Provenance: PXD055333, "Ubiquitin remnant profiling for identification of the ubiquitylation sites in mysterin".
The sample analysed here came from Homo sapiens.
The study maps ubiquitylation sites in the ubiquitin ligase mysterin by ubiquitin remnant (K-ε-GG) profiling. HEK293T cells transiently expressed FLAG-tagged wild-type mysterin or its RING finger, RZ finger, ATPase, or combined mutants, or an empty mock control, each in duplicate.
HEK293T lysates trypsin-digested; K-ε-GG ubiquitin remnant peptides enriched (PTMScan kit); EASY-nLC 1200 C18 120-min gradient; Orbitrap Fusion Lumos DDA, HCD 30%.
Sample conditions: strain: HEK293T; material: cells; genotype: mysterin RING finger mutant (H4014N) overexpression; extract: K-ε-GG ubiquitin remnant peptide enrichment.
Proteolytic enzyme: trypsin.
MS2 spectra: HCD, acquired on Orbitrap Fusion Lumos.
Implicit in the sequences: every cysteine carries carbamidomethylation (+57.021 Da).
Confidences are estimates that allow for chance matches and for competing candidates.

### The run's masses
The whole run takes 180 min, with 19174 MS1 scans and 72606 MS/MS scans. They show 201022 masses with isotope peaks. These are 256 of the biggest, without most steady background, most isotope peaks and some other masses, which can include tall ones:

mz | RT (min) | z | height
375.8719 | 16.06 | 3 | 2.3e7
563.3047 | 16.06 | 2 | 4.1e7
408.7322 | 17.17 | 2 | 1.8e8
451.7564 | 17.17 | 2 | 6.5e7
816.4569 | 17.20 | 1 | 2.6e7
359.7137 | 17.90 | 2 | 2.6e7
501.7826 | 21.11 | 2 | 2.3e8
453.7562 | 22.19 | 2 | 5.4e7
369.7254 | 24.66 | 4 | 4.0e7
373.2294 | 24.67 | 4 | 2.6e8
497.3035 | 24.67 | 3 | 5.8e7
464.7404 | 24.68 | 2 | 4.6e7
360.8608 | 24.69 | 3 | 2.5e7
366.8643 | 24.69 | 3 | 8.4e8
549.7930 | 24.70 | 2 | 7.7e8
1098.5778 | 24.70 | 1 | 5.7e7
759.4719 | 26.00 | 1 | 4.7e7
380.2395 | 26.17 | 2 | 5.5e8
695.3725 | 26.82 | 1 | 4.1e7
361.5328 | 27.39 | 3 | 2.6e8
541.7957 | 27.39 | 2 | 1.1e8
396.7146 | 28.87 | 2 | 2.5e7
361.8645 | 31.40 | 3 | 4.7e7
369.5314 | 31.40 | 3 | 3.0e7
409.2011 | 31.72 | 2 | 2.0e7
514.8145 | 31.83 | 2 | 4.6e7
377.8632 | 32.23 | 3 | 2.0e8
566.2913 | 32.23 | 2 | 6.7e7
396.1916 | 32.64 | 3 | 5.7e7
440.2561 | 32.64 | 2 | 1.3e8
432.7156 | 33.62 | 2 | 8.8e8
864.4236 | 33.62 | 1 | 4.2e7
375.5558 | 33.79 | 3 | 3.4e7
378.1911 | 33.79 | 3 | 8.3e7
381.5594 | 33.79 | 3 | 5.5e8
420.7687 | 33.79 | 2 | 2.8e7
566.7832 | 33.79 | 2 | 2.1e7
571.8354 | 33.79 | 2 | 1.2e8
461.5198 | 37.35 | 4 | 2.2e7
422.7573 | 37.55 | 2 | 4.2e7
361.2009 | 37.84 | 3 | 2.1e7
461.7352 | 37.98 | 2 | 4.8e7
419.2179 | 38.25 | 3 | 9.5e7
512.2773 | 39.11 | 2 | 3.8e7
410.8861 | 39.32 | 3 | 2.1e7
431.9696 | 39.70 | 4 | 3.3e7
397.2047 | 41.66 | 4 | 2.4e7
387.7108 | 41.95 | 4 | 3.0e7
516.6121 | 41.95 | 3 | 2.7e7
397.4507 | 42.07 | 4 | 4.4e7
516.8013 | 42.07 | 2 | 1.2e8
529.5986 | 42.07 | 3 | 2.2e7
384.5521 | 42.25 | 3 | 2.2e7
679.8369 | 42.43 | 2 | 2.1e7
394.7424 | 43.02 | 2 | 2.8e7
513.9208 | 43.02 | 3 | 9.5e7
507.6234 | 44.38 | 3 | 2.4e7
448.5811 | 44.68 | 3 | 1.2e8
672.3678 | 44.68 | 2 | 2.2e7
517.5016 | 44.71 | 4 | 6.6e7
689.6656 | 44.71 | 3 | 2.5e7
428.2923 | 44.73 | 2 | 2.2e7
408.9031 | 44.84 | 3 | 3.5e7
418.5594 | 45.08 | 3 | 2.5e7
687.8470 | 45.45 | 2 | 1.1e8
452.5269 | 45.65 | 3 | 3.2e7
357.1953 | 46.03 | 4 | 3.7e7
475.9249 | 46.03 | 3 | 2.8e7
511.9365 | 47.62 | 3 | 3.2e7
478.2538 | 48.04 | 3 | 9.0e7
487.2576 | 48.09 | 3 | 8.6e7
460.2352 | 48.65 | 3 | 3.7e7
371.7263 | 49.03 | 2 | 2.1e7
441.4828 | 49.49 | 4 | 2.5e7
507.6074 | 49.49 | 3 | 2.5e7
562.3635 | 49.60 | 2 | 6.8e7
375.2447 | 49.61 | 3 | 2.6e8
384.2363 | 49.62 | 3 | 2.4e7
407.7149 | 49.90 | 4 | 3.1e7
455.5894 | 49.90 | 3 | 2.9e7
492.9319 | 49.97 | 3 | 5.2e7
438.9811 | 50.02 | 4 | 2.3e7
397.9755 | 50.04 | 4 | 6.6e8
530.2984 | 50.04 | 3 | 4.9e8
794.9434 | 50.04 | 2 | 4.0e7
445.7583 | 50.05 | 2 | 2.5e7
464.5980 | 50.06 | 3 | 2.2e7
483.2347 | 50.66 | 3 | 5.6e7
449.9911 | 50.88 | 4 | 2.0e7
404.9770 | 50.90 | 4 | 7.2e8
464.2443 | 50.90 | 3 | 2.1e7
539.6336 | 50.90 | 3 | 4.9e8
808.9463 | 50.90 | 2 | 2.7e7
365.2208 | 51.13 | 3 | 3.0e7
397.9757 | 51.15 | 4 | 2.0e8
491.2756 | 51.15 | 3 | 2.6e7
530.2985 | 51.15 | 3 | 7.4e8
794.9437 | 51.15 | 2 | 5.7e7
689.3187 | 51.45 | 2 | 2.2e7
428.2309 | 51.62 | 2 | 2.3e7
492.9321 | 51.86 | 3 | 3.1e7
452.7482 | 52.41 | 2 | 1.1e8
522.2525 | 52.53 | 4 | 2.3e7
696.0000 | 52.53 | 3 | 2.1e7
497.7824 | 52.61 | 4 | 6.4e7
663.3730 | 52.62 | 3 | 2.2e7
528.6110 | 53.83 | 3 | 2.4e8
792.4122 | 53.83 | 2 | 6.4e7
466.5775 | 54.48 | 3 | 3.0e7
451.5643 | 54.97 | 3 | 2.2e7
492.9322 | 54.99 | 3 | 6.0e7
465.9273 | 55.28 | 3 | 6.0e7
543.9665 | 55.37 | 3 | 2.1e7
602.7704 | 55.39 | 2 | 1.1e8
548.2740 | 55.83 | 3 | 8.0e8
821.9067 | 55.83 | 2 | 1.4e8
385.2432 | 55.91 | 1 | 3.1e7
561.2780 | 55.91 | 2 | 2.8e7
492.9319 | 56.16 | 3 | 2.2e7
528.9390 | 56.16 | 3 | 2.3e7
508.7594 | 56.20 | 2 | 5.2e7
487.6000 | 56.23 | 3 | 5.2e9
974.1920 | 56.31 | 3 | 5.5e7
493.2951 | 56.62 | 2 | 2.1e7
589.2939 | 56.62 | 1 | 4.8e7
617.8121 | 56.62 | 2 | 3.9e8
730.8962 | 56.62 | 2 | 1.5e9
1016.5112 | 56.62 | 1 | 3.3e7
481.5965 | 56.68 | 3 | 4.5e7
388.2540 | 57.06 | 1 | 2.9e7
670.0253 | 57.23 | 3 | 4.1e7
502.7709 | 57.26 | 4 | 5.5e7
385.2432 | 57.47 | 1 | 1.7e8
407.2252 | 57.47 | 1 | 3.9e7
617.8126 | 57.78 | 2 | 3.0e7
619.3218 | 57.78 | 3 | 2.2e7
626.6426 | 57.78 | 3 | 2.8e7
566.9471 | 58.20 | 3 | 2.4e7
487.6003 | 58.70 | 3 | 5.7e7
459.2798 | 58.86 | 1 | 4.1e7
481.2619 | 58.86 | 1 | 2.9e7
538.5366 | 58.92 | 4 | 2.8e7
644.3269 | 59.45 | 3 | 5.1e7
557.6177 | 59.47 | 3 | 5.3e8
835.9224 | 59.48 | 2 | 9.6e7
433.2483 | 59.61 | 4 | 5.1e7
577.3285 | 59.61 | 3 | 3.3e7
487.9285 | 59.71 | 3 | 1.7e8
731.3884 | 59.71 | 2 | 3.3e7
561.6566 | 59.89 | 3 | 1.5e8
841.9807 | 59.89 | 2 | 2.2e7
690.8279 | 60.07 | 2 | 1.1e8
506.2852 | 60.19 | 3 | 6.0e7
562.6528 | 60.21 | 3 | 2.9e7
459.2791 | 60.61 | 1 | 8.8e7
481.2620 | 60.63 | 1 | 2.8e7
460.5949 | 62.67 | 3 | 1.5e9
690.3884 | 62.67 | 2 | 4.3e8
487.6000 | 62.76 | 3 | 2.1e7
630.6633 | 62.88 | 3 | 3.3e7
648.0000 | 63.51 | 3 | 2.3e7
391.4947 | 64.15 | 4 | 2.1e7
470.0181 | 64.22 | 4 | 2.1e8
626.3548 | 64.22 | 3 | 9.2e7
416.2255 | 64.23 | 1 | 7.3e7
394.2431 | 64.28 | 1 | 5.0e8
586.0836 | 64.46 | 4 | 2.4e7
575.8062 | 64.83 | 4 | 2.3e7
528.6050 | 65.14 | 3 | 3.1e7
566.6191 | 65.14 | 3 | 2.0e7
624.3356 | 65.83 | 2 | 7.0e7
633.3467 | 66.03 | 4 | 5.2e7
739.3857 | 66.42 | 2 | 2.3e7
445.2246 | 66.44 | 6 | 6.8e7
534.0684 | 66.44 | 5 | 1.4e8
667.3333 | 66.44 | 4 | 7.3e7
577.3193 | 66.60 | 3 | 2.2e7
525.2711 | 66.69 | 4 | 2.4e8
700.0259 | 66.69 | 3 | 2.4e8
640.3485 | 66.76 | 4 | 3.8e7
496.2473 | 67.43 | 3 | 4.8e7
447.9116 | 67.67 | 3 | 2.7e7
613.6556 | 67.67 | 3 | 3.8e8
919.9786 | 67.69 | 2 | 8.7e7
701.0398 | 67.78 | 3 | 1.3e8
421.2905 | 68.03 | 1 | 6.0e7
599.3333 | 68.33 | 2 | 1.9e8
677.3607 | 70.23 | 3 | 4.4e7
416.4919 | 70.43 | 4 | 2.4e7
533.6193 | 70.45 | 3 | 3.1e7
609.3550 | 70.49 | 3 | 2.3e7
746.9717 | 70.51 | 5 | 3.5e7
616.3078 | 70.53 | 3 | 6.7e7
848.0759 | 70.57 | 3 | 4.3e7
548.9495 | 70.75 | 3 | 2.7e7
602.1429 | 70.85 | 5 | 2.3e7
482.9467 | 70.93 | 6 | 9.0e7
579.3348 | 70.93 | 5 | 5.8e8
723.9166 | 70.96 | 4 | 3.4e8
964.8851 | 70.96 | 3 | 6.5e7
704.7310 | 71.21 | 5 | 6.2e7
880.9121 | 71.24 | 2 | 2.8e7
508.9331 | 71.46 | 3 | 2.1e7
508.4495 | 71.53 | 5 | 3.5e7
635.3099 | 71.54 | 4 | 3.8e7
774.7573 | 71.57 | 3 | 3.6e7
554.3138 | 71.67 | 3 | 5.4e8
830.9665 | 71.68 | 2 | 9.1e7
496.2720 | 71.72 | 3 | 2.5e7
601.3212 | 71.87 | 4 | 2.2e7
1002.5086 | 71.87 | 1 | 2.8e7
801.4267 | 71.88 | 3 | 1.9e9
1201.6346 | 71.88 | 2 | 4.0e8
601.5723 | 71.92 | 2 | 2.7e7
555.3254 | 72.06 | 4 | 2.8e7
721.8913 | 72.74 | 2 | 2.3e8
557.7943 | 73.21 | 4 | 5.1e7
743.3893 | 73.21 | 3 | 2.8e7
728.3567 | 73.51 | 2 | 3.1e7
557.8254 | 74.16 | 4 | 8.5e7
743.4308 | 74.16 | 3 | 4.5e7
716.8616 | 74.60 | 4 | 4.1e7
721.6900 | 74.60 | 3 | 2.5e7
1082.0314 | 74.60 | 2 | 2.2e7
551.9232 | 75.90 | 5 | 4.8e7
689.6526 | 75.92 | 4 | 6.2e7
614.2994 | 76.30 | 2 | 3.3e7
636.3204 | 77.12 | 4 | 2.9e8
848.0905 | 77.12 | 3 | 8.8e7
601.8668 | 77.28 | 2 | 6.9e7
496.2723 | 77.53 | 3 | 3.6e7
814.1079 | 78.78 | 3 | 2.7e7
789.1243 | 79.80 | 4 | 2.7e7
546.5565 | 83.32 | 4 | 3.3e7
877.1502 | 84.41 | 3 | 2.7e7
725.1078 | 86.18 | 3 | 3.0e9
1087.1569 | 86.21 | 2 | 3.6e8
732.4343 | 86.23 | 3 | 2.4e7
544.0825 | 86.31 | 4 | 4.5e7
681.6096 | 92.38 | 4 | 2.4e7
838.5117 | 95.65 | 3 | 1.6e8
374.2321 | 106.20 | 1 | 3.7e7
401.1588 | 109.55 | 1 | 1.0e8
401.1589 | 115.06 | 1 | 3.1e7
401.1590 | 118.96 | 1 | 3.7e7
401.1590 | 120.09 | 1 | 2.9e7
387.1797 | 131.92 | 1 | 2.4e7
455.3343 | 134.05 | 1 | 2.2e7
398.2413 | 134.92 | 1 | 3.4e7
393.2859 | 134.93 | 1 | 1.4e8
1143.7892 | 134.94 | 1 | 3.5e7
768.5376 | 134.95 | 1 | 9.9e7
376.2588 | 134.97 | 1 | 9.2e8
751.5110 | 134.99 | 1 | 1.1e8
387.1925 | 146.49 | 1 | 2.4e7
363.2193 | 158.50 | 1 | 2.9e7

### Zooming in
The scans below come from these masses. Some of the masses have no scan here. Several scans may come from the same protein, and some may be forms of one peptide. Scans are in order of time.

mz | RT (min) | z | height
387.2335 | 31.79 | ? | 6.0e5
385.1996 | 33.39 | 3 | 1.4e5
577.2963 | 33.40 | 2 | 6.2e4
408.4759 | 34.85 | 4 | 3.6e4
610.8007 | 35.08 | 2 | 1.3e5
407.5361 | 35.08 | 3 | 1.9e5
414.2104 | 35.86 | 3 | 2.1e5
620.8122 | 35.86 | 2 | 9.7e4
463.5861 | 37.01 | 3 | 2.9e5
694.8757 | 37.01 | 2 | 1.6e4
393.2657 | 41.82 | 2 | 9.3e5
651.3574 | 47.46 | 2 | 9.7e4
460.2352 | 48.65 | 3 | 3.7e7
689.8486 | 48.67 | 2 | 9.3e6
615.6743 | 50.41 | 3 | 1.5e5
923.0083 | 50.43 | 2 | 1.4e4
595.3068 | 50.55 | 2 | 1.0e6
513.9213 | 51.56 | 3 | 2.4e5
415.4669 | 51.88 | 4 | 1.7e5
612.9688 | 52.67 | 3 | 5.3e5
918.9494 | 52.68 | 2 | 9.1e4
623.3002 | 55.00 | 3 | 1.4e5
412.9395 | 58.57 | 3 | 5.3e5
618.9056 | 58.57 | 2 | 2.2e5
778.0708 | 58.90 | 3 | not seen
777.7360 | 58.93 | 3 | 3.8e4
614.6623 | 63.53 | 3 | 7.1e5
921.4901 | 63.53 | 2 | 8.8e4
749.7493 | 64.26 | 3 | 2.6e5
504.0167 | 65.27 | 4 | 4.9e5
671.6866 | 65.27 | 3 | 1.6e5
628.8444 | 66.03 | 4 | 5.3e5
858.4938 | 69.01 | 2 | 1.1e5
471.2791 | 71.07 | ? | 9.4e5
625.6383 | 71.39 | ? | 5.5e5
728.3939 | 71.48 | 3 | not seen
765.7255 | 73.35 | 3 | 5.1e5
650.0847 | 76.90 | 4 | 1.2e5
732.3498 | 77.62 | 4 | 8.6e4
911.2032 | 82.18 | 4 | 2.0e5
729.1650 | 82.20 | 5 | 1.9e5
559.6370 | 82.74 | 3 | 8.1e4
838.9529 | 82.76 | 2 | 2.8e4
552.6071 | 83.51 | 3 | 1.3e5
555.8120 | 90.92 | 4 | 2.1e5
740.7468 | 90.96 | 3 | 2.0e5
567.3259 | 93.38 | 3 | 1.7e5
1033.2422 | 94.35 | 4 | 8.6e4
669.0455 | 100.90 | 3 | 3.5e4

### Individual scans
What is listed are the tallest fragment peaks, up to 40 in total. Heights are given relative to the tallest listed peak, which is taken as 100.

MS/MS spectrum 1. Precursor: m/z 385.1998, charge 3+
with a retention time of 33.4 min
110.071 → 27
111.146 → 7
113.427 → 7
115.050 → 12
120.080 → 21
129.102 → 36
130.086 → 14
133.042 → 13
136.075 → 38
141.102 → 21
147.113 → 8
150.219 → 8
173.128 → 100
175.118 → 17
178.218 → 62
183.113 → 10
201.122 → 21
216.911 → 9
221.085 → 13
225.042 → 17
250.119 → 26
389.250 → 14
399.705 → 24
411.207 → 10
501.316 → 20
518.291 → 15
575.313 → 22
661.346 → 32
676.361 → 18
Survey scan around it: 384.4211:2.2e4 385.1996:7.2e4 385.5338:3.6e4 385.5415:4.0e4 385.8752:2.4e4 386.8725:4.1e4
Fragment matches: y1 +K = 147.113; y2 +K[+114.0429] = 389.250; y3 +E = 518.291; y4 +G = 575.313; y5 +T = 676.361; b2 +SL = 201.122; y1-H2O = 129.102; y1-NH3 = 130.086; y6-H2O(2+) = 411.207; b2-H2O = 183.113; a2 = 173.128; Y immonium = 136.075
Peptide: SLNYTGEK[+114.0429]K
Probability correct: 99%
From: Fanconi anemia group I protein (FANCI, Q9NVI1)

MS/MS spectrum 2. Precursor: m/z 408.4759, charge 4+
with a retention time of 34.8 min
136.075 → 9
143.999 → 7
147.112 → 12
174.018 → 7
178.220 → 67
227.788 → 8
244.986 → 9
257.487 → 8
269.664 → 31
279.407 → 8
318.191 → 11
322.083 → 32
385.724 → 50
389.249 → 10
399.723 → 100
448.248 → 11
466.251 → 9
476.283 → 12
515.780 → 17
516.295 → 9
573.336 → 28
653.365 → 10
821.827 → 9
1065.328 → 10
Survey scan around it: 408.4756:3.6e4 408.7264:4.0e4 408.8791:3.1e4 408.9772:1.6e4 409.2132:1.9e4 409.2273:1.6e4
Fragment matches: y1 +K = 147.112; y2 +K[+114.0429] = 389.249; y3 +S = 476.283; y4 +P = 573.336; b4(2+) = 269.664; b5(2+) +P = 318.191; b6(2+) +Y = 399.723; b7(2+) +P = 448.248; Y immonium = 136.075
Peptide: RRPQPYPYPSK[+114.0429]K
Probability correct: 98%
From: Thioredoxin-related transmembrane protein 1 (TMX1, Q9H3N1)

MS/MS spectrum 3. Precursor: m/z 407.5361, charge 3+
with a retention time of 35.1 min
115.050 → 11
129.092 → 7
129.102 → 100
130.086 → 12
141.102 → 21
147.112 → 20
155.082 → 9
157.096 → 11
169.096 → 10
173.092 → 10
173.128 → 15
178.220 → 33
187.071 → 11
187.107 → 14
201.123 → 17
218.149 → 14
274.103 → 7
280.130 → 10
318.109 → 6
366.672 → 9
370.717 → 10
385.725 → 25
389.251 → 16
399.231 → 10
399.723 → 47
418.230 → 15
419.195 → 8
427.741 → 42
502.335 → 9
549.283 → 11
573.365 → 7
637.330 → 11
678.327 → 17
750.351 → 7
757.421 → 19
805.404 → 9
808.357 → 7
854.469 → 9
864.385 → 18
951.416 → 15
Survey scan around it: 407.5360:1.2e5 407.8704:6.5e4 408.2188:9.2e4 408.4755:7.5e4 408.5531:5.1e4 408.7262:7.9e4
Fragment matches: y1 +K = 147.112; y2 +K[+114.0429] = 389.251; y3 +C = 549.283; y4 +E = 678.327; y6 +GE = 864.385; y7 +S = 951.416; b2 +GV = 157.096; y1-NH3 = 130.086; a2 = 129.102; internal-SGE = 274.103
Peptide: GVLSGEECK[+114.0429]K
Probability correct: 99%
From: Fanconi anemia group I protein (FANCI, Q9NVI1)

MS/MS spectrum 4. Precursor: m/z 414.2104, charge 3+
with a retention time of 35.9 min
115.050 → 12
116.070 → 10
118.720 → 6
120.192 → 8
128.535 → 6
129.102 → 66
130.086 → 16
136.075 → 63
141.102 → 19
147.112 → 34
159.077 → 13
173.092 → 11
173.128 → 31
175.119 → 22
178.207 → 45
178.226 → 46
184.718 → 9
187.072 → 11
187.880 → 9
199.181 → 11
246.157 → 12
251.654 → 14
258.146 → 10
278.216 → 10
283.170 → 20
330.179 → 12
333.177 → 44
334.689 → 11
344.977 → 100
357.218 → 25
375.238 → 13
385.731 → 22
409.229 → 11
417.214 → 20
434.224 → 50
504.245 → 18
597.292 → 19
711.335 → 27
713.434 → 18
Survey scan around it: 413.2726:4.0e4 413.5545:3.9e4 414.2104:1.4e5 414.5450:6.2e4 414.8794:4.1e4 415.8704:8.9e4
Fragment matches: y1 +K = 147.112; y3 +GE = 333.177; y4 +T = 434.224; y5 +Y = 597.292; y6 +N = 711.335; b2 +SK[+114.0429] = 330.179; b3 +S = 417.214; y1-H2O = 129.102; y1-NH3 = 130.086; y2-H2O = 258.146; Y immonium = 136.075
Peptide: SK[+114.0429]SLNYTGEK
Probability correct: 99%
From: Fanconi anemia group I protein (FANCI, Q9NVI1)

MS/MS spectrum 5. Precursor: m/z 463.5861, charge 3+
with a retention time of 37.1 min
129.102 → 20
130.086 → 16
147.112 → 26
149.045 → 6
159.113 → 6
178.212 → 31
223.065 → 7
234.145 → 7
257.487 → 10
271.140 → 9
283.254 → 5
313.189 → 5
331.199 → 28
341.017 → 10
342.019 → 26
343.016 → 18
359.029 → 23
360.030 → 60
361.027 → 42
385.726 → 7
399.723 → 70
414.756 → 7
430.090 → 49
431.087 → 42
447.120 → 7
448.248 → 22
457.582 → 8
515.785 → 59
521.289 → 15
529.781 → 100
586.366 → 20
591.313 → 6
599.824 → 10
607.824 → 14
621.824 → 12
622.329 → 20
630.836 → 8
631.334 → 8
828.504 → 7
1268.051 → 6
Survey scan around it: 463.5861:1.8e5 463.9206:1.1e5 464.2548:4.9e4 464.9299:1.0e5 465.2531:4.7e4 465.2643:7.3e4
Relative to scan 2, the neutral mass is about 242.14 Da lighter. The peaks in common include scan 2's b6(2+), b7(2+) and y1. Moved by the same mass: that scan's y3 to 234.145 (y2 here), y4 to 331.199 (y3 here).
Fragment matches: y1 +K = 147.112; y2 +S = 234.145; y3 +P = 331.199; y5 +PY = 591.313; b6(2+) = 399.723; b7(2+) +P = 448.248; b8(2+) +Y = 529.781; b10(2+) +PS = 621.824; y1-H2O = 129.102; y1-NH3 = 130.086; y3-H2O = 313.189; y10-H2O(2+) = 607.824; parent-H2O(3+) = 457.582
Peptide: RRPQPYPYPSK
Probability correct: 99%
From: Thioredoxin-related transmembrane protein 1 (TMX1, Q9H3N1)

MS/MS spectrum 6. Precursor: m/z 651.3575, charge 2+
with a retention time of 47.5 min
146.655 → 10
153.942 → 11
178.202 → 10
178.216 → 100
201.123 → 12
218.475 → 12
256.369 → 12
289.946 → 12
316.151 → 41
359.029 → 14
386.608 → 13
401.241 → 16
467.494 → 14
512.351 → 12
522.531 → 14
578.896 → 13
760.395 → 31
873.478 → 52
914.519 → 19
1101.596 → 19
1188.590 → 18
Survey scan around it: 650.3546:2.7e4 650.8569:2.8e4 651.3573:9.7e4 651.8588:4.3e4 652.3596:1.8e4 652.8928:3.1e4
Fragment matches: y6 = 760.395; y7 +L = 873.478; y9 +DI = 1101.596; b2 +LS = 201.123; b3 +D = 316.151
Peptide: LSDILNEK[+114.0429]AGK
Probability correct: 55%
Alternative assignments: LSDILNEKAGK[+114.0429] (prob. 30%)
Too few site-determining ions to place the modification firmly.
From: Fanconi anemia group I protein (FANCI, Q9NVI1)

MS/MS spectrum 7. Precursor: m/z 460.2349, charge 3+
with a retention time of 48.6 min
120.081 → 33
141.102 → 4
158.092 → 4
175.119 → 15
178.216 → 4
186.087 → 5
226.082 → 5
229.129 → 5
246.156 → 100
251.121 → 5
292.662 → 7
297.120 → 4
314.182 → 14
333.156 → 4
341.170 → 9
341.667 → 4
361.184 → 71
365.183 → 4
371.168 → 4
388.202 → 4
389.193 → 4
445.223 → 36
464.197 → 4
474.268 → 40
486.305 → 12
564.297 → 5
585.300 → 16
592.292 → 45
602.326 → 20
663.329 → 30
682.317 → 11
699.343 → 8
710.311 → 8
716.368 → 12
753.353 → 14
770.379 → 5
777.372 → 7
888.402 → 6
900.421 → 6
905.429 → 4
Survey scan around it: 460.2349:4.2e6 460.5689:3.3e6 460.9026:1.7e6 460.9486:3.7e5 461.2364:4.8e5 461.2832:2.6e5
Fragment matches: y1 +R = 175.119; y2 +A = 246.156; y3 +D = 361.184; y4 +L = 474.268; y5 +Q = 602.326; y6 +N = 716.368; b2 +K[+114.0429]A = 314.182; b3 +M = 445.223; b4 +F = 592.292; b5 +A = 663.329; b6 +N = 777.372; b6(2+) = 389.193; b7 +Q = 905.429; y1-NH3 = 158.092; y2-NH3 = 229.129; y5-NH3 = 585.300; y5-H2O(2+) = 292.662; y6-NH3 = 699.343; y7-NH3 = 770.379; b7-NH3 = 888.402; a4 = 564.297; internal-AN = 186.087; internal-FAN = 333.156; internal-MFAN = 464.197; F immonium = 120.081
Peptide: K[+114.0429]AMFANQLDAR
Probability correct: 99%
From: Fanconi anemia group I protein (FANCI, Q9NVI1)

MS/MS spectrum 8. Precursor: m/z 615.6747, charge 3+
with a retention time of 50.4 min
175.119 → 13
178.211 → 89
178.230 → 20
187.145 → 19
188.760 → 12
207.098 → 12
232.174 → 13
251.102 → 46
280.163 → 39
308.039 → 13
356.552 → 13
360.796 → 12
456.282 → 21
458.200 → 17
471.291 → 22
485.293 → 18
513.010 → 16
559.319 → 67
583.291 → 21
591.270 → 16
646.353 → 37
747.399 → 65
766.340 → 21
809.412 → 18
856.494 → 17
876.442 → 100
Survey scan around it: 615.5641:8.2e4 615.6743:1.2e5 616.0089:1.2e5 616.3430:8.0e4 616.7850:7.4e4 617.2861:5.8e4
Fragment matches: y1 +R = 175.119; y5 = 559.319; y5(2+) = 280.163; y6 +S = 646.353; y7 +T = 747.399; y8 +E = 876.442; b4 = 456.282; b7 +GK[+114.0429]T = 856.494; b8(2+) +I = 485.293
Peptide: KVLDGK[+114.0429]TIETSPSLSR
Probability correct: 95%
Alternative assignments: K[+114.0429]VLDGKTIETSPSLSR (prob. 5%)
Too few site-determining ions to place the modification firmly.
From: Fanconi anemia group I protein (FANCI, Q9NVI1)

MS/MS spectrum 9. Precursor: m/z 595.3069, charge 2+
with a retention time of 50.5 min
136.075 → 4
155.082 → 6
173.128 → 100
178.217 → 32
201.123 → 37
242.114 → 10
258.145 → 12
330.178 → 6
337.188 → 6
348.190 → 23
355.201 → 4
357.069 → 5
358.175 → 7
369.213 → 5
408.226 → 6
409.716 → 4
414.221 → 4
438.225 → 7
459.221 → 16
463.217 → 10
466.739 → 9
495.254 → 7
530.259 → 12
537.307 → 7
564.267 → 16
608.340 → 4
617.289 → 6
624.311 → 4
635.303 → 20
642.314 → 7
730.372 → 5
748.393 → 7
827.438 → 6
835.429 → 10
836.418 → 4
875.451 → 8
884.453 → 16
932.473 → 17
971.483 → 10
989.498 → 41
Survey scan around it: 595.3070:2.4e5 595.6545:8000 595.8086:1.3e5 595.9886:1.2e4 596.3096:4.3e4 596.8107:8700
Fragment matches: y2 +K[+114.0429]S = 348.190; y3 +D = 463.217; y4 +T = 564.267; y5 +A = 635.303; y6 +L = 748.393; y7 +S = 835.429; y8 +P = 932.473; y8(2+) = 466.739; y9 +G = 989.498; y9(2+) = 495.254; b2 +SL = 201.123; b3 +G = 258.145; b4 +P = 355.201; y2-H2O = 330.178; y5-H2O = 617.289; y6-H2O = 730.372; y9-H2O = 971.483; b4-H2O = 337.188; b6-H2O = 537.307; b7-H2O = 608.340; a2 = 173.128; internal-GP = 155.082; internal-GPS = 242.114; internal-DK[+114.0429] = 358.175; internal-PSLA = 369.213; internal-TDK[+114.0429] = 459.221; internal-ATDK[+114.0429] = 530.259
Peptide: SLGPSLATDK[+114.0429]S
Probability correct: 99%
From: Thioredoxin-related transmembrane protein 1 (TMX1, Q9H3N1)

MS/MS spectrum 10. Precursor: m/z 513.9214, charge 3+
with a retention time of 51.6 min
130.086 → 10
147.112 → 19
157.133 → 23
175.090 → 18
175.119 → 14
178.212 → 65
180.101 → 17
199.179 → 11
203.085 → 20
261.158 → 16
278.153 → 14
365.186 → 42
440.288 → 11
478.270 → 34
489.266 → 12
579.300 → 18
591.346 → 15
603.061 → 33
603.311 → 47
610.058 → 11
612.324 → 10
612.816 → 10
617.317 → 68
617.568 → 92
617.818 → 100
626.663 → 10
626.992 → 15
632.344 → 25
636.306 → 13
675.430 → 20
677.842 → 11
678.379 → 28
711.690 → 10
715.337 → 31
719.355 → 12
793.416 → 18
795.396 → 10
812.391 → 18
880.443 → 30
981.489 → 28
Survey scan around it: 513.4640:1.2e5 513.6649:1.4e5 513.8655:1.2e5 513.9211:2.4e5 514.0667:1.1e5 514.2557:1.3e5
Fragment matches: y1 +K = 147.112; y2 +M = 278.153; y3 +S = 365.186; y4 +L = 478.270; y5 +L = 591.346; y6 +S = 678.379; y7 +D = 793.416; y8 +S = 880.443; y9 +T = 981.489; y10(2+) +K[+114.0429] = 612.324; b2 +MA = 203.085; y1-NH3 = 130.086; y10-H2O(2+) = 603.311; a2 = 175.090
Peptide: MANK[+114.0429]TSDSLLSMK
Probability correct: 99%
From: Fanconi anemia group I protein (FANCI, Q9NVI1)

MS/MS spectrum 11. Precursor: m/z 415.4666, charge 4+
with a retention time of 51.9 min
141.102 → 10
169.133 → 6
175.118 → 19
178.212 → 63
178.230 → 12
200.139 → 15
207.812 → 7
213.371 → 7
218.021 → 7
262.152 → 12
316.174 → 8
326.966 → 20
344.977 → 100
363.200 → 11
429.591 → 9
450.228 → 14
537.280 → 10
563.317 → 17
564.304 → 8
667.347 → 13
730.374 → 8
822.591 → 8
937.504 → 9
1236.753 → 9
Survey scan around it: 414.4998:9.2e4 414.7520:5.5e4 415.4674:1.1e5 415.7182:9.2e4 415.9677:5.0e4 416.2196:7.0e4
Fragment matches: y1 +R = 175.118; y2 +S = 262.152; y3 +T = 363.200; y4 +S = 450.228; y5 +L = 563.317; y8(2+) +HMK[+114.0429] = 537.280
Peptide: VNLMQHMK[+114.0429]LSTSR
Probability correct: 98%
From: Fanconi anemia group I protein (FANCI, Q9NVI1)

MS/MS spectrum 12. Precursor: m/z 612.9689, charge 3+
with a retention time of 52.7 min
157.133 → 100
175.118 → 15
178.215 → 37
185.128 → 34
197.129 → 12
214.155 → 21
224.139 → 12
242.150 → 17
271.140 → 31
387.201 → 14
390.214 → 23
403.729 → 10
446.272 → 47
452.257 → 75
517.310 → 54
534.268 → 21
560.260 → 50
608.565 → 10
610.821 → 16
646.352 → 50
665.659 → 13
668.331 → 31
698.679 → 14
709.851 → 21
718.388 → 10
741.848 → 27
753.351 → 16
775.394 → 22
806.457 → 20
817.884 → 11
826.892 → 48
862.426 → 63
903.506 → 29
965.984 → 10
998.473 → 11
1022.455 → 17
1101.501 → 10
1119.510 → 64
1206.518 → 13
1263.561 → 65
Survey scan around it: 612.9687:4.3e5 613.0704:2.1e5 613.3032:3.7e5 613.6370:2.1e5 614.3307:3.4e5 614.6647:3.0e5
Fragment matches: y1 +R = 175.118; y4 +GTL = 446.272; y5 +A = 517.310; y6 +E = 646.352; y7 +E = 775.394; y8 +S = 862.426; y9 +C = 1022.455; y10 +P = 1119.510; y10(2+) = 560.260; y12 +GS = 1263.561; y13(2+) +K[+114.0429] = 753.351; y14(2+) +F = 826.892; b2 +AI = 185.128; b6 = 718.388; y10-H2O = 1101.501; y14-H2O(2+) = 817.884; a2 = 157.133; internal-K[+114.0429]GS = 387.201; internal-FK[+114.0429] = 390.214; internal-FK[+114.0429]GS = 534.268
Peptide: AIFK[+114.0429]GSPCSEEAGTLR
Probability correct: 99%
From: Fanconi anemia group I protein (FANCI, Q9NVI1)

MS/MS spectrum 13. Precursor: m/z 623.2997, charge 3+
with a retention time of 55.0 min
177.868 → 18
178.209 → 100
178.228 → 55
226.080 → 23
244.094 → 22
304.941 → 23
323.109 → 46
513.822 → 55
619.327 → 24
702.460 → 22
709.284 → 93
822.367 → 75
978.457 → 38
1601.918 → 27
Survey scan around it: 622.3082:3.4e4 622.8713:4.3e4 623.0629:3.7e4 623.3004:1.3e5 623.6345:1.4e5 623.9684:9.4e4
Fragment matches: y6 = 709.284; y7 +L = 822.367; y9 +GV = 978.457; b2 +EN = 244.094; b2-H2O = 226.080
Peptide: ENLAYGK[+114.0429]GVLSGEECK
Probability correct: 90%
From: Fanconi anemia group I protein (FANCI, Q9NVI1)

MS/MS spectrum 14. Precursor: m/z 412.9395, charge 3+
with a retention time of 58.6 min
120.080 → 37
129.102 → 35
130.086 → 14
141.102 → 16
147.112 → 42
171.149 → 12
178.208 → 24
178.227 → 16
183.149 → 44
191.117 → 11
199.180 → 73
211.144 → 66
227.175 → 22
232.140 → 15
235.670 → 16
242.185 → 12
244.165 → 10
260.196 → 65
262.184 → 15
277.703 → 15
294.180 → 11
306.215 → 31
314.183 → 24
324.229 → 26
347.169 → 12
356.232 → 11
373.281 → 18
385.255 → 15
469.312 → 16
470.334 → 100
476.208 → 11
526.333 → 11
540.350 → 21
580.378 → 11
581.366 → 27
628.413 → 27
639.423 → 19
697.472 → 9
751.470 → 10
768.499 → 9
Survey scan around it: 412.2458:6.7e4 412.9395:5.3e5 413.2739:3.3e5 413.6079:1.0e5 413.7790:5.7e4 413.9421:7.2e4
Fragment matches: y1 +K = 147.112; y2 +L = 260.196; y3 +L = 373.281; y4 +P = 470.334; y4(2+) = 235.670; y7 +AVQ = 768.499; b2 +LL = 227.175; b3 +K[+114.0429] = 469.312; b4 +A = 540.350; b5 +V = 639.423; y1-H2O = 129.102; y1-NH3 = 130.086; y2-H2O = 242.185; y5-NH3 = 581.366; y7-NH3 = 751.470; a2 = 199.180; internal-PL-CO = 183.149; internal-PL = 211.144; internal-K[+114.0429]A = 314.183; internal-PLL = 324.229; internal-LK[+114.0429] = 356.232; internal-LK[+114.0429]AV = 526.333
Peptide: LLK[+114.0429]AVQPLLK
Probability correct: 99%
From: Fanconi anemia group I protein (FANCI, Q9NVI1)

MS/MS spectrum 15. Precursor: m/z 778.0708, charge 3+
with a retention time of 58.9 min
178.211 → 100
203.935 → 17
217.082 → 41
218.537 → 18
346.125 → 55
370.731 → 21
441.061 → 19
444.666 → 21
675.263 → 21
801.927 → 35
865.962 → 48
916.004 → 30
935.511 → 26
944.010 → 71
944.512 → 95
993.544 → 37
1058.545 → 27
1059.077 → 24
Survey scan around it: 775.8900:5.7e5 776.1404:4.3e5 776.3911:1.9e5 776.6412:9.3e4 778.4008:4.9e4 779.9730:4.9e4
Fragment matches: y12(2+) = 801.927; y13(2+) +Q = 865.962; y15(2+) +GV = 944.010; y16(2+) +V = 993.544; b2 +SE = 217.082; b3 +E = 346.125; y15(2+) 13C = 944.512
Peptide: SEEVGVQVFTK[+114.0429]RPLDEQQK picked at isotope +1
Probability correct: 60%
Alternative assignments: SEEVGVQVFTKRPLDEQQK[+114.0429] picked at isotope +1 (prob. 30%)
Too few site-determining ions to place the modification firmly.
From: Transforming growth factor-beta receptor-associated protein 1 (TGFBRAP1, Q8WUH2)

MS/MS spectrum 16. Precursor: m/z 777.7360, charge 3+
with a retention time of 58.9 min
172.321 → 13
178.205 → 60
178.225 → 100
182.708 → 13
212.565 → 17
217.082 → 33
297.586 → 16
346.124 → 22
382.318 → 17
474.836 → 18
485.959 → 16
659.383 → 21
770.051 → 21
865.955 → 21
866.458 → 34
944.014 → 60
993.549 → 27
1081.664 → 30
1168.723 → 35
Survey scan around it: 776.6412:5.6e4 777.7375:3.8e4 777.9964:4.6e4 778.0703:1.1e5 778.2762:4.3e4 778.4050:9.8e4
Fragment matches: y13(2+) = 865.955; y15(2+) +GV = 944.014; y16(2+) +V = 993.549; b2 +SE = 217.082; b3 +E = 346.124; y13(2+) 13C = 866.458
Peptide: SEEVGVQVFTK[+114.0429]RPLDEQQK
Probability correct: 55%
Alternative assignments: SEEVGVQVFTKRPLDEQQK[+114.0429] (prob. 5%)
Too few site-determining ions to place the modification firmly.
From: Transforming growth factor-beta receptor-associated protein 1 (TGFBRAP1, Q8WUH2), if the peptide is right

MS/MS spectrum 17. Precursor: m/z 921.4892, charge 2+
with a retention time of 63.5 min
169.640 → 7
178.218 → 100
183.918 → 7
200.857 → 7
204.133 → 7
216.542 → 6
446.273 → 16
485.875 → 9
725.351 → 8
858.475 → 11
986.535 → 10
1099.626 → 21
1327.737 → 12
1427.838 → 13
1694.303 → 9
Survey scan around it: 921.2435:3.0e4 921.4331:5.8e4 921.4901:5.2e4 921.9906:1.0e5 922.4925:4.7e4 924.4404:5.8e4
Fragment matches: y2 +GK = 204.133; y3 +K[+114.0429] = 446.273; y7 = 858.475; y8 +Q = 986.535; y9 +L = 1099.626; b7-H2O = 725.351
Peptide: EGDLTNLLQNQAVK[+114.0429]GK
Probability correct: 90%
From: Fanconi anemia group I protein (FANCI, Q9NVI1)

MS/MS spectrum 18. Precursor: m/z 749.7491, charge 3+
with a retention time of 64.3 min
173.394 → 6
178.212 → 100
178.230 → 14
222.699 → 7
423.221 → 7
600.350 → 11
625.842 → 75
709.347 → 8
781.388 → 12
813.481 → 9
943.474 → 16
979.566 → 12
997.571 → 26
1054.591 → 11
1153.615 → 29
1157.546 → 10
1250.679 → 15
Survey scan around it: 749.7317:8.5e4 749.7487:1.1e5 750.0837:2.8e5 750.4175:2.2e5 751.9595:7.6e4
Fragment matches: y5 = 600.350; y8 +DEV = 943.474; y10 +PI = 1153.615; y11 +P = 1250.679; y11(2+) = 625.842; b6 = 813.481; b8 +PS = 997.571; b8-H2O = 979.566
Peptide: KLLSK[+114.0429]EPSPPIDEVINTPR
Probability correct: 50%
Alternative assignments: K[+114.0429]LLSKEPSPPIDEVINTPR (prob. 40%)
Too few site-determining ions to place the modification firmly.
From: Importin subunit alpha-7 (KPNA6, O60684)

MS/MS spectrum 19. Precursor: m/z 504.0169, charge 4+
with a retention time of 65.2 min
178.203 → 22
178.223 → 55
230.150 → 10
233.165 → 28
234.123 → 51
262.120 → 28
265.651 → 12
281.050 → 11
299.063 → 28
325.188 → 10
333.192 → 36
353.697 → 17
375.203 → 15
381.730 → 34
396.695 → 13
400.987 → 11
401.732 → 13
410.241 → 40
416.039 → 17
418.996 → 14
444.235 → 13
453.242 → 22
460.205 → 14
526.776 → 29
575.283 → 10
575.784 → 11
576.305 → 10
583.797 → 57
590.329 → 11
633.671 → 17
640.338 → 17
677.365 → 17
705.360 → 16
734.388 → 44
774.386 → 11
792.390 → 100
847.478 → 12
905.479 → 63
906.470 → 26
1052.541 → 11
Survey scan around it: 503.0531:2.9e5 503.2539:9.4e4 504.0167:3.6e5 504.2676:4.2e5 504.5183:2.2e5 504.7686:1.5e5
Fragment matches: y2 +WK = 333.192; y4 +KE = 590.329; y5 +D = 705.360; y6 +S = 792.390; y6(2+) = 396.695; y7 +I = 905.479; y7(2+) = 453.242; y8 +F = 1052.541; y8(2+) = 526.776; y9(2+) +N = 583.797; y10(2+) +I = 640.338; b2 +TK = 230.150; b5 +K[+114.0429]DF = 734.388; b6 +I = 847.478; y6-H2O = 774.386; y7-H2O(2+) = 444.235; y9-NH3(2+) = 575.283; internal-NF-CO = 234.123; internal-NF = 262.120; internal-FIN = 375.203; internal-SDKE = 460.205; y9-NH3(2+) 13C = 575.784
Peptide: TKK[+114.0429]DFINFISDKEWK
Probability correct: 80%
Alternative assignments: TK[+114.0429]KDFINFISDKEWK (prob. 20%)
Too few site-determining ions to place the modification firmly.
From: Thioredoxin-related transmembrane protein 1 (TMX1, Q9H3N1)

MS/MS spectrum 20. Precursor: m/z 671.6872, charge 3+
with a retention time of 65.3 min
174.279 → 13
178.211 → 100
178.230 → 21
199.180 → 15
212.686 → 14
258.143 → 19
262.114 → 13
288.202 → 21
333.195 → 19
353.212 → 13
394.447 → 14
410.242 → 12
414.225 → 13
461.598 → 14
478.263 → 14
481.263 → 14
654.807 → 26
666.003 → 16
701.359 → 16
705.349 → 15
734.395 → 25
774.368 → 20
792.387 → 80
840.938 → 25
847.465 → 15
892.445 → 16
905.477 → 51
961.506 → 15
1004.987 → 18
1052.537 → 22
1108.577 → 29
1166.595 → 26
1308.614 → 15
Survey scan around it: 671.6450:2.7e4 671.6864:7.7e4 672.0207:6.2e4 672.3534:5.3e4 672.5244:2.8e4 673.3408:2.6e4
Fragment matches: y2 +WK = 333.195; y5 +DKE = 705.349; y6 +S = 792.387; y7 +I = 905.477; y8 +F = 1052.537; y9 +N = 1166.595; y13(2+) = 892.445; b5 = 734.395; b6 +I = 847.465; b7 +N = 961.506; b7(2+) = 481.263; b8 +F = 1108.577; b13(2+) = 840.938; y6-H2O = 774.368; parent-NH3(3+) = 666.003; internal-KE = 258.143
Peptide: TKK[+114.0429]DFINFISDKEWK
Probability correct: 85%
Alternative assignments: TK[+114.0429]KDFINFISDKEWK (prob. 15%)
Too few site-determining ions to place the modification firmly.
From: Thioredoxin-related transmembrane protein 1 (TMX1, Q9H3N1)

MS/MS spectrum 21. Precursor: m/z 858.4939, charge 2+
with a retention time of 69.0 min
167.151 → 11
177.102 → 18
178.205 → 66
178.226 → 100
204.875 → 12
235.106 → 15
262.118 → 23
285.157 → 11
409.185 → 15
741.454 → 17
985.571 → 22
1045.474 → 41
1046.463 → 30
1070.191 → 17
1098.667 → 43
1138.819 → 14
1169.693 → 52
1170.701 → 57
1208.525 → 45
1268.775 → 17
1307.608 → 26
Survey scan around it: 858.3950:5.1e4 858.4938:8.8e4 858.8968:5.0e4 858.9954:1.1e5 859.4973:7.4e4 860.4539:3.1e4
Fragment matches: y7 = 985.571; y8 +L = 1098.667; y9 +A = 1169.693; y10 +V = 1268.775; y12(2+) +VN = 741.454; b2 +YA = 235.106; internal-AVN = 285.157; y9 13C = 1170.701
Peptide: YAVNVALQK[+114.0429]VQQLK
Probability correct: 45%
Alternative assignments: YAVNVALQKVQQLK[+114.0429] (prob. 45%)
Too few site-determining ions to place the modification firmly.
From: Fanconi anemia group I protein (FANCI, Q9NVI1)
Probable second peptide in the scan: GFGFVYFQNHDAADK (2+, m/z 858.39): b3 = 262.118; b4 = 409.185; y9 = 1045.474; y10 = 1208.525; y11 = 1307.608

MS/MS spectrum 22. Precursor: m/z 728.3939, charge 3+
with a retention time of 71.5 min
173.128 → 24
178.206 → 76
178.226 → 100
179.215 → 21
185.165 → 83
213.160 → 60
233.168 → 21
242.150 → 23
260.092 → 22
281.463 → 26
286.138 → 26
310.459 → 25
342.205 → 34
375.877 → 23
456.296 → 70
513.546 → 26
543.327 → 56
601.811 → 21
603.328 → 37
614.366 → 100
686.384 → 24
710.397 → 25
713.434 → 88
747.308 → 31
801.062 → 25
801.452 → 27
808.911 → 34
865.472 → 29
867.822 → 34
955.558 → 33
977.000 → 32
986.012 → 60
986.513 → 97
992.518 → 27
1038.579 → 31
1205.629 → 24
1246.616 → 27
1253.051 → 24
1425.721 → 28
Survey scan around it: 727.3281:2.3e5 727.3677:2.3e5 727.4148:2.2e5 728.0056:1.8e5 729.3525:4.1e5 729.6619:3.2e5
Fragment matches: y4 = 456.296; y5 +S = 543.327; y6 +A = 614.366; y7 +V = 713.434; y16(2+) = 986.012; b2 +LV = 213.160; b3 +E = 342.205; y16-H2O(2+) = 977.000; a2 = 185.165; y16(2+) 13C = 986.513
Peptide: LVELLMHNDYK[+114.0429]VASPALR
Probability correct: 90%
From: Importin subunit alpha-7 (KPNA6, O60684)

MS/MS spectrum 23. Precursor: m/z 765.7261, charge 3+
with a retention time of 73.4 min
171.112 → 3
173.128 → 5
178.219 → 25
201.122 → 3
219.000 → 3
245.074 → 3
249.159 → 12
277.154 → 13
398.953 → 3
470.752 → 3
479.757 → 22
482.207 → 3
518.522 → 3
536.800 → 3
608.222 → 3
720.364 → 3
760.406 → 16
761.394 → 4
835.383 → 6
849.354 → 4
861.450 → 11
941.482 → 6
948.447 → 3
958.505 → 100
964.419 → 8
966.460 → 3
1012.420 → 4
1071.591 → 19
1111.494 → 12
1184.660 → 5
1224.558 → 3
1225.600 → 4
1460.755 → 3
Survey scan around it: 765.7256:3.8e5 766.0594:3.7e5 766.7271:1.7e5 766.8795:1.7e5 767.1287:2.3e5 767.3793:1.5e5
Fragment matches: y6 = 760.406; y7 +T = 861.450; y8 +P = 958.505; y8(2+) = 479.757; y9 +L = 1071.591; y10 +I = 1184.660; b2 +YL = 277.154; b6 = 720.364; b7 +D = 835.383; b8 +E = 964.419; b9 +F = 1111.494; y8-NH3 = 941.482; y8-H2O(2+) = 470.752; a2 = 249.159
Peptide: YLVQDTDEFILPTGANK[+114.0429]TR
Probability correct: 99%
From: Mitochondrial import inner membrane translocase subunit Tim23 (TIMM23, O14925)

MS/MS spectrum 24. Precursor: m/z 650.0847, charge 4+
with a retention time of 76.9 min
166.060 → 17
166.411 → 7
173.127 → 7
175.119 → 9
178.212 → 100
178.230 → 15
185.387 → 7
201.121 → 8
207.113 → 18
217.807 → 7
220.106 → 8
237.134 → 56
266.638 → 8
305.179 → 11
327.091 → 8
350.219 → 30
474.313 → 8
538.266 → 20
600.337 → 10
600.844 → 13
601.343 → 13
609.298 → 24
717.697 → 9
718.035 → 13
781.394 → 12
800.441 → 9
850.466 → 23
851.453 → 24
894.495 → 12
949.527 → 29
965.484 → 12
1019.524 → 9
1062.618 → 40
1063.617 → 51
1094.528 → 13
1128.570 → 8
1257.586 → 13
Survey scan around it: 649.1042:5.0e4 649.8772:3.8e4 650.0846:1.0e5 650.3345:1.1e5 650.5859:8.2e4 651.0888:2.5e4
Fragment matches: y1 +R = 175.119; y4 +AYE = 538.266; y5 +A = 609.298; y6 +K[+114.0429] = 851.453; y7 +N = 965.484; y8 +E = 1094.528; y9 +Y = 1257.586; y17(3+) = 717.697; b10 = 1128.570; a2 = 207.113; y17(3+) 13C = 718.035
Peptide: FSLVPHNYGLVLYENK[+114.0429]AAYER
Probability correct: 90%
From: Protein Niban 2 (NIBAN2, Q96TA1)

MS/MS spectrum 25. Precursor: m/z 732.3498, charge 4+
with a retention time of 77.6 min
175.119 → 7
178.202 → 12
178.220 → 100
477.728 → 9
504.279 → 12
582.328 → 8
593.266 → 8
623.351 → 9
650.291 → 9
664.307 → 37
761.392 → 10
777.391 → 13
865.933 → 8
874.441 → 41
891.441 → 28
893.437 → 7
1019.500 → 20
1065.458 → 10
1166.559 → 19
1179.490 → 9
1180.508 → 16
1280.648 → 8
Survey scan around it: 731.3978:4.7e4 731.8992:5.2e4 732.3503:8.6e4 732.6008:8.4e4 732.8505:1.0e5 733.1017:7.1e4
Fragment matches: y1 +R = 175.119; y4 +DIT = 504.279; y5 +C = 664.307; y6 +L = 777.391; y7 +N = 891.441; y8 +Q = 1019.500; y9 +F = 1166.559; y11(2+) +K[+114.0429]I = 761.392; y13(2+) +PE = 874.441; b11 = 1065.458; b12 +N = 1179.490; y13-NH3(2+) = 865.933; b6-H2O = 593.266; b7-H2O = 650.291
Peptide: ETGHVSGPDGQNPEK[+114.0429]IFQNLCDITR
Probability correct: 90%
From: Fanconi anemia group I protein (FANCI, Q9NVI1)

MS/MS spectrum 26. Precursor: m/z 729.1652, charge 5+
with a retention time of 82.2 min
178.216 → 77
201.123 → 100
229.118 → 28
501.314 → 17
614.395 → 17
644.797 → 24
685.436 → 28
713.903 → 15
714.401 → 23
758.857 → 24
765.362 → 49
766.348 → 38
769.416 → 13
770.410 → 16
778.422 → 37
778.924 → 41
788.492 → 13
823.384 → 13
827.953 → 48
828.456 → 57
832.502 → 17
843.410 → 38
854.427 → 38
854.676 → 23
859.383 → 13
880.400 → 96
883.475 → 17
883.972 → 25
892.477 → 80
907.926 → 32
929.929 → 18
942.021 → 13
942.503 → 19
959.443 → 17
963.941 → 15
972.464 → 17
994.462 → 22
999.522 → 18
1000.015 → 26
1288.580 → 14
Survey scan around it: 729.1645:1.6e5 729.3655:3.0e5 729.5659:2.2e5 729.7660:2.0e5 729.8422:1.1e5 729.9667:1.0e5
Fragment matches: y4 = 501.314; y5 +I = 614.395; y6 +A = 685.436; y7 +F = 832.502; y11(2+) = 713.903; y12(2+) +E = 778.422; y13(2+) +V = 827.953; y14(2+) +E = 892.477; y15(2+) +V = 942.021; y16(2+) +D = 999.522; b2 +DL = 229.118; b12 = 1288.580; b12(2+) = 644.797; b14(2+) +ID = 758.857; b16(2+) +QD = 880.400; b17(2+) +V = 929.929; b18(2+) +E = 994.462; y12-H2O(2+) = 769.416; y14-H2O(2+) = 883.475; y14-NH3(2+) = 883.972; a2 = 201.123; y11(2+) 13C = 714.401; y12(2+) 13C = 778.924; y13(2+) 13C = 828.456; y16(2+) 13C = 1000.015
Peptide: DLSQDIHGHLGDIDQDVEVEK[+114.0429]TNHFAIVNLR
Probability correct: 90%
From: Fanconi anemia group I protein (FANCI, Q9NVI1)

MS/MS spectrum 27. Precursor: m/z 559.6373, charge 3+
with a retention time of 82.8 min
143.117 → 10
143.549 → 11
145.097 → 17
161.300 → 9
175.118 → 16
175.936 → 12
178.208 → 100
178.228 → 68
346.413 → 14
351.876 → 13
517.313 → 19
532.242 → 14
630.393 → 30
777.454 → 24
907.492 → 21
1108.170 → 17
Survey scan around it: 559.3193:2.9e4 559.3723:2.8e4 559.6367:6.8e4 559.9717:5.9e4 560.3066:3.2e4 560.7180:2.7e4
Fragment matches: y1 +R = 175.118; y4 +QTL = 517.313; y5 +L = 630.393; y6 +F = 777.454; a2 = 145.097
Peptide: TADK[+114.0429]LQEFLQTLR
Probability correct: 90%
From: Fanconi anemia group I protein (FANCI, Q9NVI1)

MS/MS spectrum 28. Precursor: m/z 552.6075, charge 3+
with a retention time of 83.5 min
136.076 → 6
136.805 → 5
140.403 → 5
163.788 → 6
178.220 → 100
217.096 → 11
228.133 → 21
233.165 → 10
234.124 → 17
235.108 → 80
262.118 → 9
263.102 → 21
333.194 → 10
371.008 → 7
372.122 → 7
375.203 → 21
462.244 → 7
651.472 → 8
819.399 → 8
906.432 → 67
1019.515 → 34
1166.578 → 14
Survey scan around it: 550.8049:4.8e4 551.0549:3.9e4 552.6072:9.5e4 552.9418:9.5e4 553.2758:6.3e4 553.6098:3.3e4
Fragment matches: y2 +WK = 333.194; y5 +DK[+114.0429]E = 819.399; y6 +S = 906.432; y7 +I = 1019.515; y8 +F = 1166.578; b2 +DF = 263.102; a2 = 235.108; internal-IN = 228.133; internal-NF-CO = 234.124; internal-NF = 262.118; internal-FIN = 375.203
Peptide: DFINFISDK[+114.0429]EWK
Probability correct: 95%
From: Thioredoxin-related transmembrane protein 1 (TMX1, Q9H3N1)

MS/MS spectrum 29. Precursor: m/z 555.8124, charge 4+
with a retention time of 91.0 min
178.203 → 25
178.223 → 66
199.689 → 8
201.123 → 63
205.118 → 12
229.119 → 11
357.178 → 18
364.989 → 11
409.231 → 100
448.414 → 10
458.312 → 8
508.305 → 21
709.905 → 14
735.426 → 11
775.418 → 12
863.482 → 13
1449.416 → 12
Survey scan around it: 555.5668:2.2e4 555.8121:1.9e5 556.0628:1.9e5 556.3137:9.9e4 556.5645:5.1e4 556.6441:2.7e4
Fragment matches: y3 +PHR = 409.231; y3(2+) = 205.118; y4 +V = 508.305; y6 +NL = 735.426; y7 +Q = 863.482; b2 +DL = 229.119; b3 +Q = 357.178; a2 = 201.123
Peptide: DLQLLQGSK[+114.0429]FLQNLVPHR
Probability correct: 90%
From: Fanconi anemia group I protein (FANCI, Q9NVI1)

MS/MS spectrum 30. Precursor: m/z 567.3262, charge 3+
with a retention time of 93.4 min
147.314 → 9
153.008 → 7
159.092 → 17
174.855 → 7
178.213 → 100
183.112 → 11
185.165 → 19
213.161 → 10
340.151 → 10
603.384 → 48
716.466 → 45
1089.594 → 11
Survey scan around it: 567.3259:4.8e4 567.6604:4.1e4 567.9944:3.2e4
Fragment matches: y4 = 603.384; y5 +I = 716.466; b2 +VL = 213.161; a2 = 185.165; W immonium = 159.092
Peptide: VLEEVDWLITK[+114.0429]LK
Probability correct: 80%
Alternative assignments: VLEEVDWLITKLK[+114.0429] (prob. 10%)
Too few site-determining ions to place the modification firmly.
From: Fanconi anemia group I protein (FANCI, Q9NVI1)

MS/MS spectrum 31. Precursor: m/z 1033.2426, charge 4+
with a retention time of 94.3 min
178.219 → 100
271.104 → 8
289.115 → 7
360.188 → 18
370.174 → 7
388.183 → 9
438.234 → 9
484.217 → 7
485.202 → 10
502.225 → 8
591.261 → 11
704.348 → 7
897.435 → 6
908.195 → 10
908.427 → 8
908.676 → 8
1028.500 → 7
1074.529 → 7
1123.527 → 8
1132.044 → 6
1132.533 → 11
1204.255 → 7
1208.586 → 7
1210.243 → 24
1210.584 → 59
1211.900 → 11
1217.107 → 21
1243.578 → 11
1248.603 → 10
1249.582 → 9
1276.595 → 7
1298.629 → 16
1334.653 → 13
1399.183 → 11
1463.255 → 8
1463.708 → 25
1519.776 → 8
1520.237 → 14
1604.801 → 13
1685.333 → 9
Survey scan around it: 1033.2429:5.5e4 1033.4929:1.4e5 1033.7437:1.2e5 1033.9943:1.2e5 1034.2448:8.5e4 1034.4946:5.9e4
Fragment matches: y3 +YQK = 438.234; y16(2+) = 1074.529; y17(2+) +D = 1132.044; y19(2+) +GL = 1217.107; y20(2+) +Y = 1298.629; y26(2+) = 1604.801; y27(3+) +C = 1123.527; y29(3+) +PY = 1210.243; b4 = 289.115; b5 +V = 388.183; b6 +N = 502.225; y19-NH3(2+) = 1208.586; b4-H2O = 271.104; b5-H2O = 370.174; b6-H2O = 484.217; b6-NH3 = 485.202; a5 = 360.188; internal-PYCGL = 591.261; y29(3+) 13C = 1210.584
Peptide: SGSGVNPYCGLIEEAYGLDK[+114.0429]IEFLQSHENQEIYQK
Probability correct: 90%
From: Importin subunit alpha-7 (KPNA6, O60684)

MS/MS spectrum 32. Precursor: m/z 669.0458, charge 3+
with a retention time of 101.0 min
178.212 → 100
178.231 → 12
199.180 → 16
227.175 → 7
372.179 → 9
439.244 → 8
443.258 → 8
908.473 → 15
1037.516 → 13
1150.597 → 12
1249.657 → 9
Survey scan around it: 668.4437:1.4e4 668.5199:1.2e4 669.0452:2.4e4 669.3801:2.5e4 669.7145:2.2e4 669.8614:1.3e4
Fragment matches: y8 = 908.473; y9 +E = 1037.516; y10 +L = 1150.597; y11 +V = 1249.657; b2 +IL = 227.175; a2 = 199.180; internal-SIK[+114.0429] = 443.258
Peptide: ILSSIK[+114.0429]VLEGFLDIDTK
Probability correct: 90%
From: Nonsense-mediated mRNA decay factor SMG8 (SMG8, Q8ND04)

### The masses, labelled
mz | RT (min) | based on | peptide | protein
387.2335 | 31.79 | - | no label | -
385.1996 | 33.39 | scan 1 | SLNYTGEK[+114.0429]K | FANCI
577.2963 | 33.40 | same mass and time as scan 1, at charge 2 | SLNYTGEK[+114.0429]K | FANCI
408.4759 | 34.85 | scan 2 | RRPQPYPYPSK[+114.0429]K | TMX1
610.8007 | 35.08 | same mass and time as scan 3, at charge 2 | GVLSGEECK[+114.0429]K | FANCI
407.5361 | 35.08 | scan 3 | GVLSGEECK[+114.0429]K | FANCI
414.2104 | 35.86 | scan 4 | SK[+114.0429]SLNYTGEK | FANCI
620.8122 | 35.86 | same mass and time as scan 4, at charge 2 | SK[+114.0429]SLNYTGEK | FANCI
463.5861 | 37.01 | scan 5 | RRPQPYPYPSK | TMX1
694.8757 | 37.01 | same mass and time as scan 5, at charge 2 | RRPQPYPYPSK | TMX1
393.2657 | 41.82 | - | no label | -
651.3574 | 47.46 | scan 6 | LSDILNEK[+114.0429]AGK (site uncertain) | FANCI
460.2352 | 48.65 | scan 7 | K[+114.0429]AMFANQLDAR | FANCI
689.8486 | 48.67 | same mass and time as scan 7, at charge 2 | K[+114.0429]AMFANQLDAR | FANCI
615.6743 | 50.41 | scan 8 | KVLDGK[+114.0429]TIETSPSLSR (site uncertain) | FANCI
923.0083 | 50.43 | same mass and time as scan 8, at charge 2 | KVLDGK[+114.0429]TIETSPSLSR (site uncertain) | FANCI
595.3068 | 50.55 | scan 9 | SLGPSLATDK[+114.0429]S | TMX1
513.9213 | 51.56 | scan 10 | MANK[+114.0429]TSDSLLSMK | FANCI
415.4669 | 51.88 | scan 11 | VNLMQHMK[+114.0429]LSTSR | FANCI
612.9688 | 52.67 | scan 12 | AIFK[+114.0429]GSPCSEEAGTLR | FANCI
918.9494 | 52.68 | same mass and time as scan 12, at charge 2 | AIFK[+114.0429]GSPCSEEAGTLR | FANCI
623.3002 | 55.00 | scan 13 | ENLAYGK[+114.0429]GVLSGEECK | FANCI
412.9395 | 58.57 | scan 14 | LLK[+114.0429]AVQPLLK | FANCI
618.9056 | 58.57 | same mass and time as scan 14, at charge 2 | LLK[+114.0429]AVQPLLK | FANCI
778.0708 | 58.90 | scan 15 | SEEVGVQVFTK[+114.0429]RPLDEQQK picked at isotope +1 (site uncertain) | TGFBRAP1
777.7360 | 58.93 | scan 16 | SEEVGVQVFTK[+114.0429]RPLDEQQK (uncertain) | TGFBRAP1, if the peptide is right
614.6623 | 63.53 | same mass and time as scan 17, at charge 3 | EGDLTNLLQNQAVK[+114.0429]GK | FANCI
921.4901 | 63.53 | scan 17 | EGDLTNLLQNQAVK[+114.0429]GK | FANCI
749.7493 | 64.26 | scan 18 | KLLSK[+114.0429]EPSPPIDEVINTPR (site uncertain) | KPNA6
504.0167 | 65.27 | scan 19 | TKK[+114.0429]DFINFISDKEWK (site uncertain) | TMX1
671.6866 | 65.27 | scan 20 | TKK[+114.0429]DFINFISDKEWK (site uncertain) | TMX1
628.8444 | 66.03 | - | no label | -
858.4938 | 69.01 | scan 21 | YAVNVALQK[+114.0429]VQQLK (site uncertain) | FANCI
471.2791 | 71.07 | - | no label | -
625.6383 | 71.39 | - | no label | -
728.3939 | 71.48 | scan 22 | LVELLMHNDYK[+114.0429]VASPALR | KPNA6
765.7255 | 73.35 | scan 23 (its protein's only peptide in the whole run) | YLVQDTDEFILPTGANK[+114.0429]TR | TIMM23 (rests on one peptide)
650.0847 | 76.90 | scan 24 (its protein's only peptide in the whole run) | FSLVPHNYGLVLYENK[+114.0429]AAYER | NIBAN2 (rests on one peptide)
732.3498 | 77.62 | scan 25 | ETGHVSGPDGQNPEK[+114.0429]IFQNLCDITR | FANCI
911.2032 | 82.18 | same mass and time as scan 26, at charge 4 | DLSQDIHGHLGDIDQDVEVEK[+114.0429]TNHFAIVNLR | FANCI
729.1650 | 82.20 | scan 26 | DLSQDIHGHLGDIDQDVEVEK[+114.0429]TNHFAIVNLR | FANCI
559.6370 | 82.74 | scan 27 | TADK[+114.0429]LQEFLQTLR | FANCI
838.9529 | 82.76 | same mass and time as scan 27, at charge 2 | TADK[+114.0429]LQEFLQTLR | FANCI
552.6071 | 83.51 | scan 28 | DFINFISDK[+114.0429]EWK | TMX1
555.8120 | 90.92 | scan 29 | DLQLLQGSK[+114.0429]FLQNLVPHR | FANCI
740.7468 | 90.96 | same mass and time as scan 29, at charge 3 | DLQLLQGSK[+114.0429]FLQNLVPHR | FANCI
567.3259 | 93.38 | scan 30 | VLEEVDWLITK[+114.0429]LK (site uncertain) | FANCI
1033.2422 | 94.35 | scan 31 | SGSGVNPYCGLIEEAYGLDK[+114.0429]IEFLQSHENQEIYQK | KPNA6
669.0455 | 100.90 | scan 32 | ILSSIK[+114.0429]VLEGFLDIDTK | SMG8

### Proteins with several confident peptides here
- Scans 1, 3, 4, 6, 7, 8, 10, 11, 12, 13, 14, 17, 21, 25, 26, 27, 29 and 30: 18 peptides of Fanconi anemia group I protein (FANCI, Q9NVI1). These scans cover residues 13-41, 49-64, 142-158, 340-357, 397-412, 499-508, 523-533, 781-791, 796-808, 841-879, 1048-1078, 1095-1107, 1220-1230 and 1273-1285 of its 1328 residues.
- Scans 2, 5, 9, 19, 20 and 28: 5 peptides of Thioredoxin-related transmembrane protein 1 (TMX1, Q9H3N1). These scans cover residues 119-133, 212-223 and 270-280 of its 280 residues.
- Scans 18, 22 and 31: 3 peptides of Importin subunit alpha-7 (KPNA6, O60684). These scans cover residues 106-124, 299-316 and 459-493 of its 536 residues.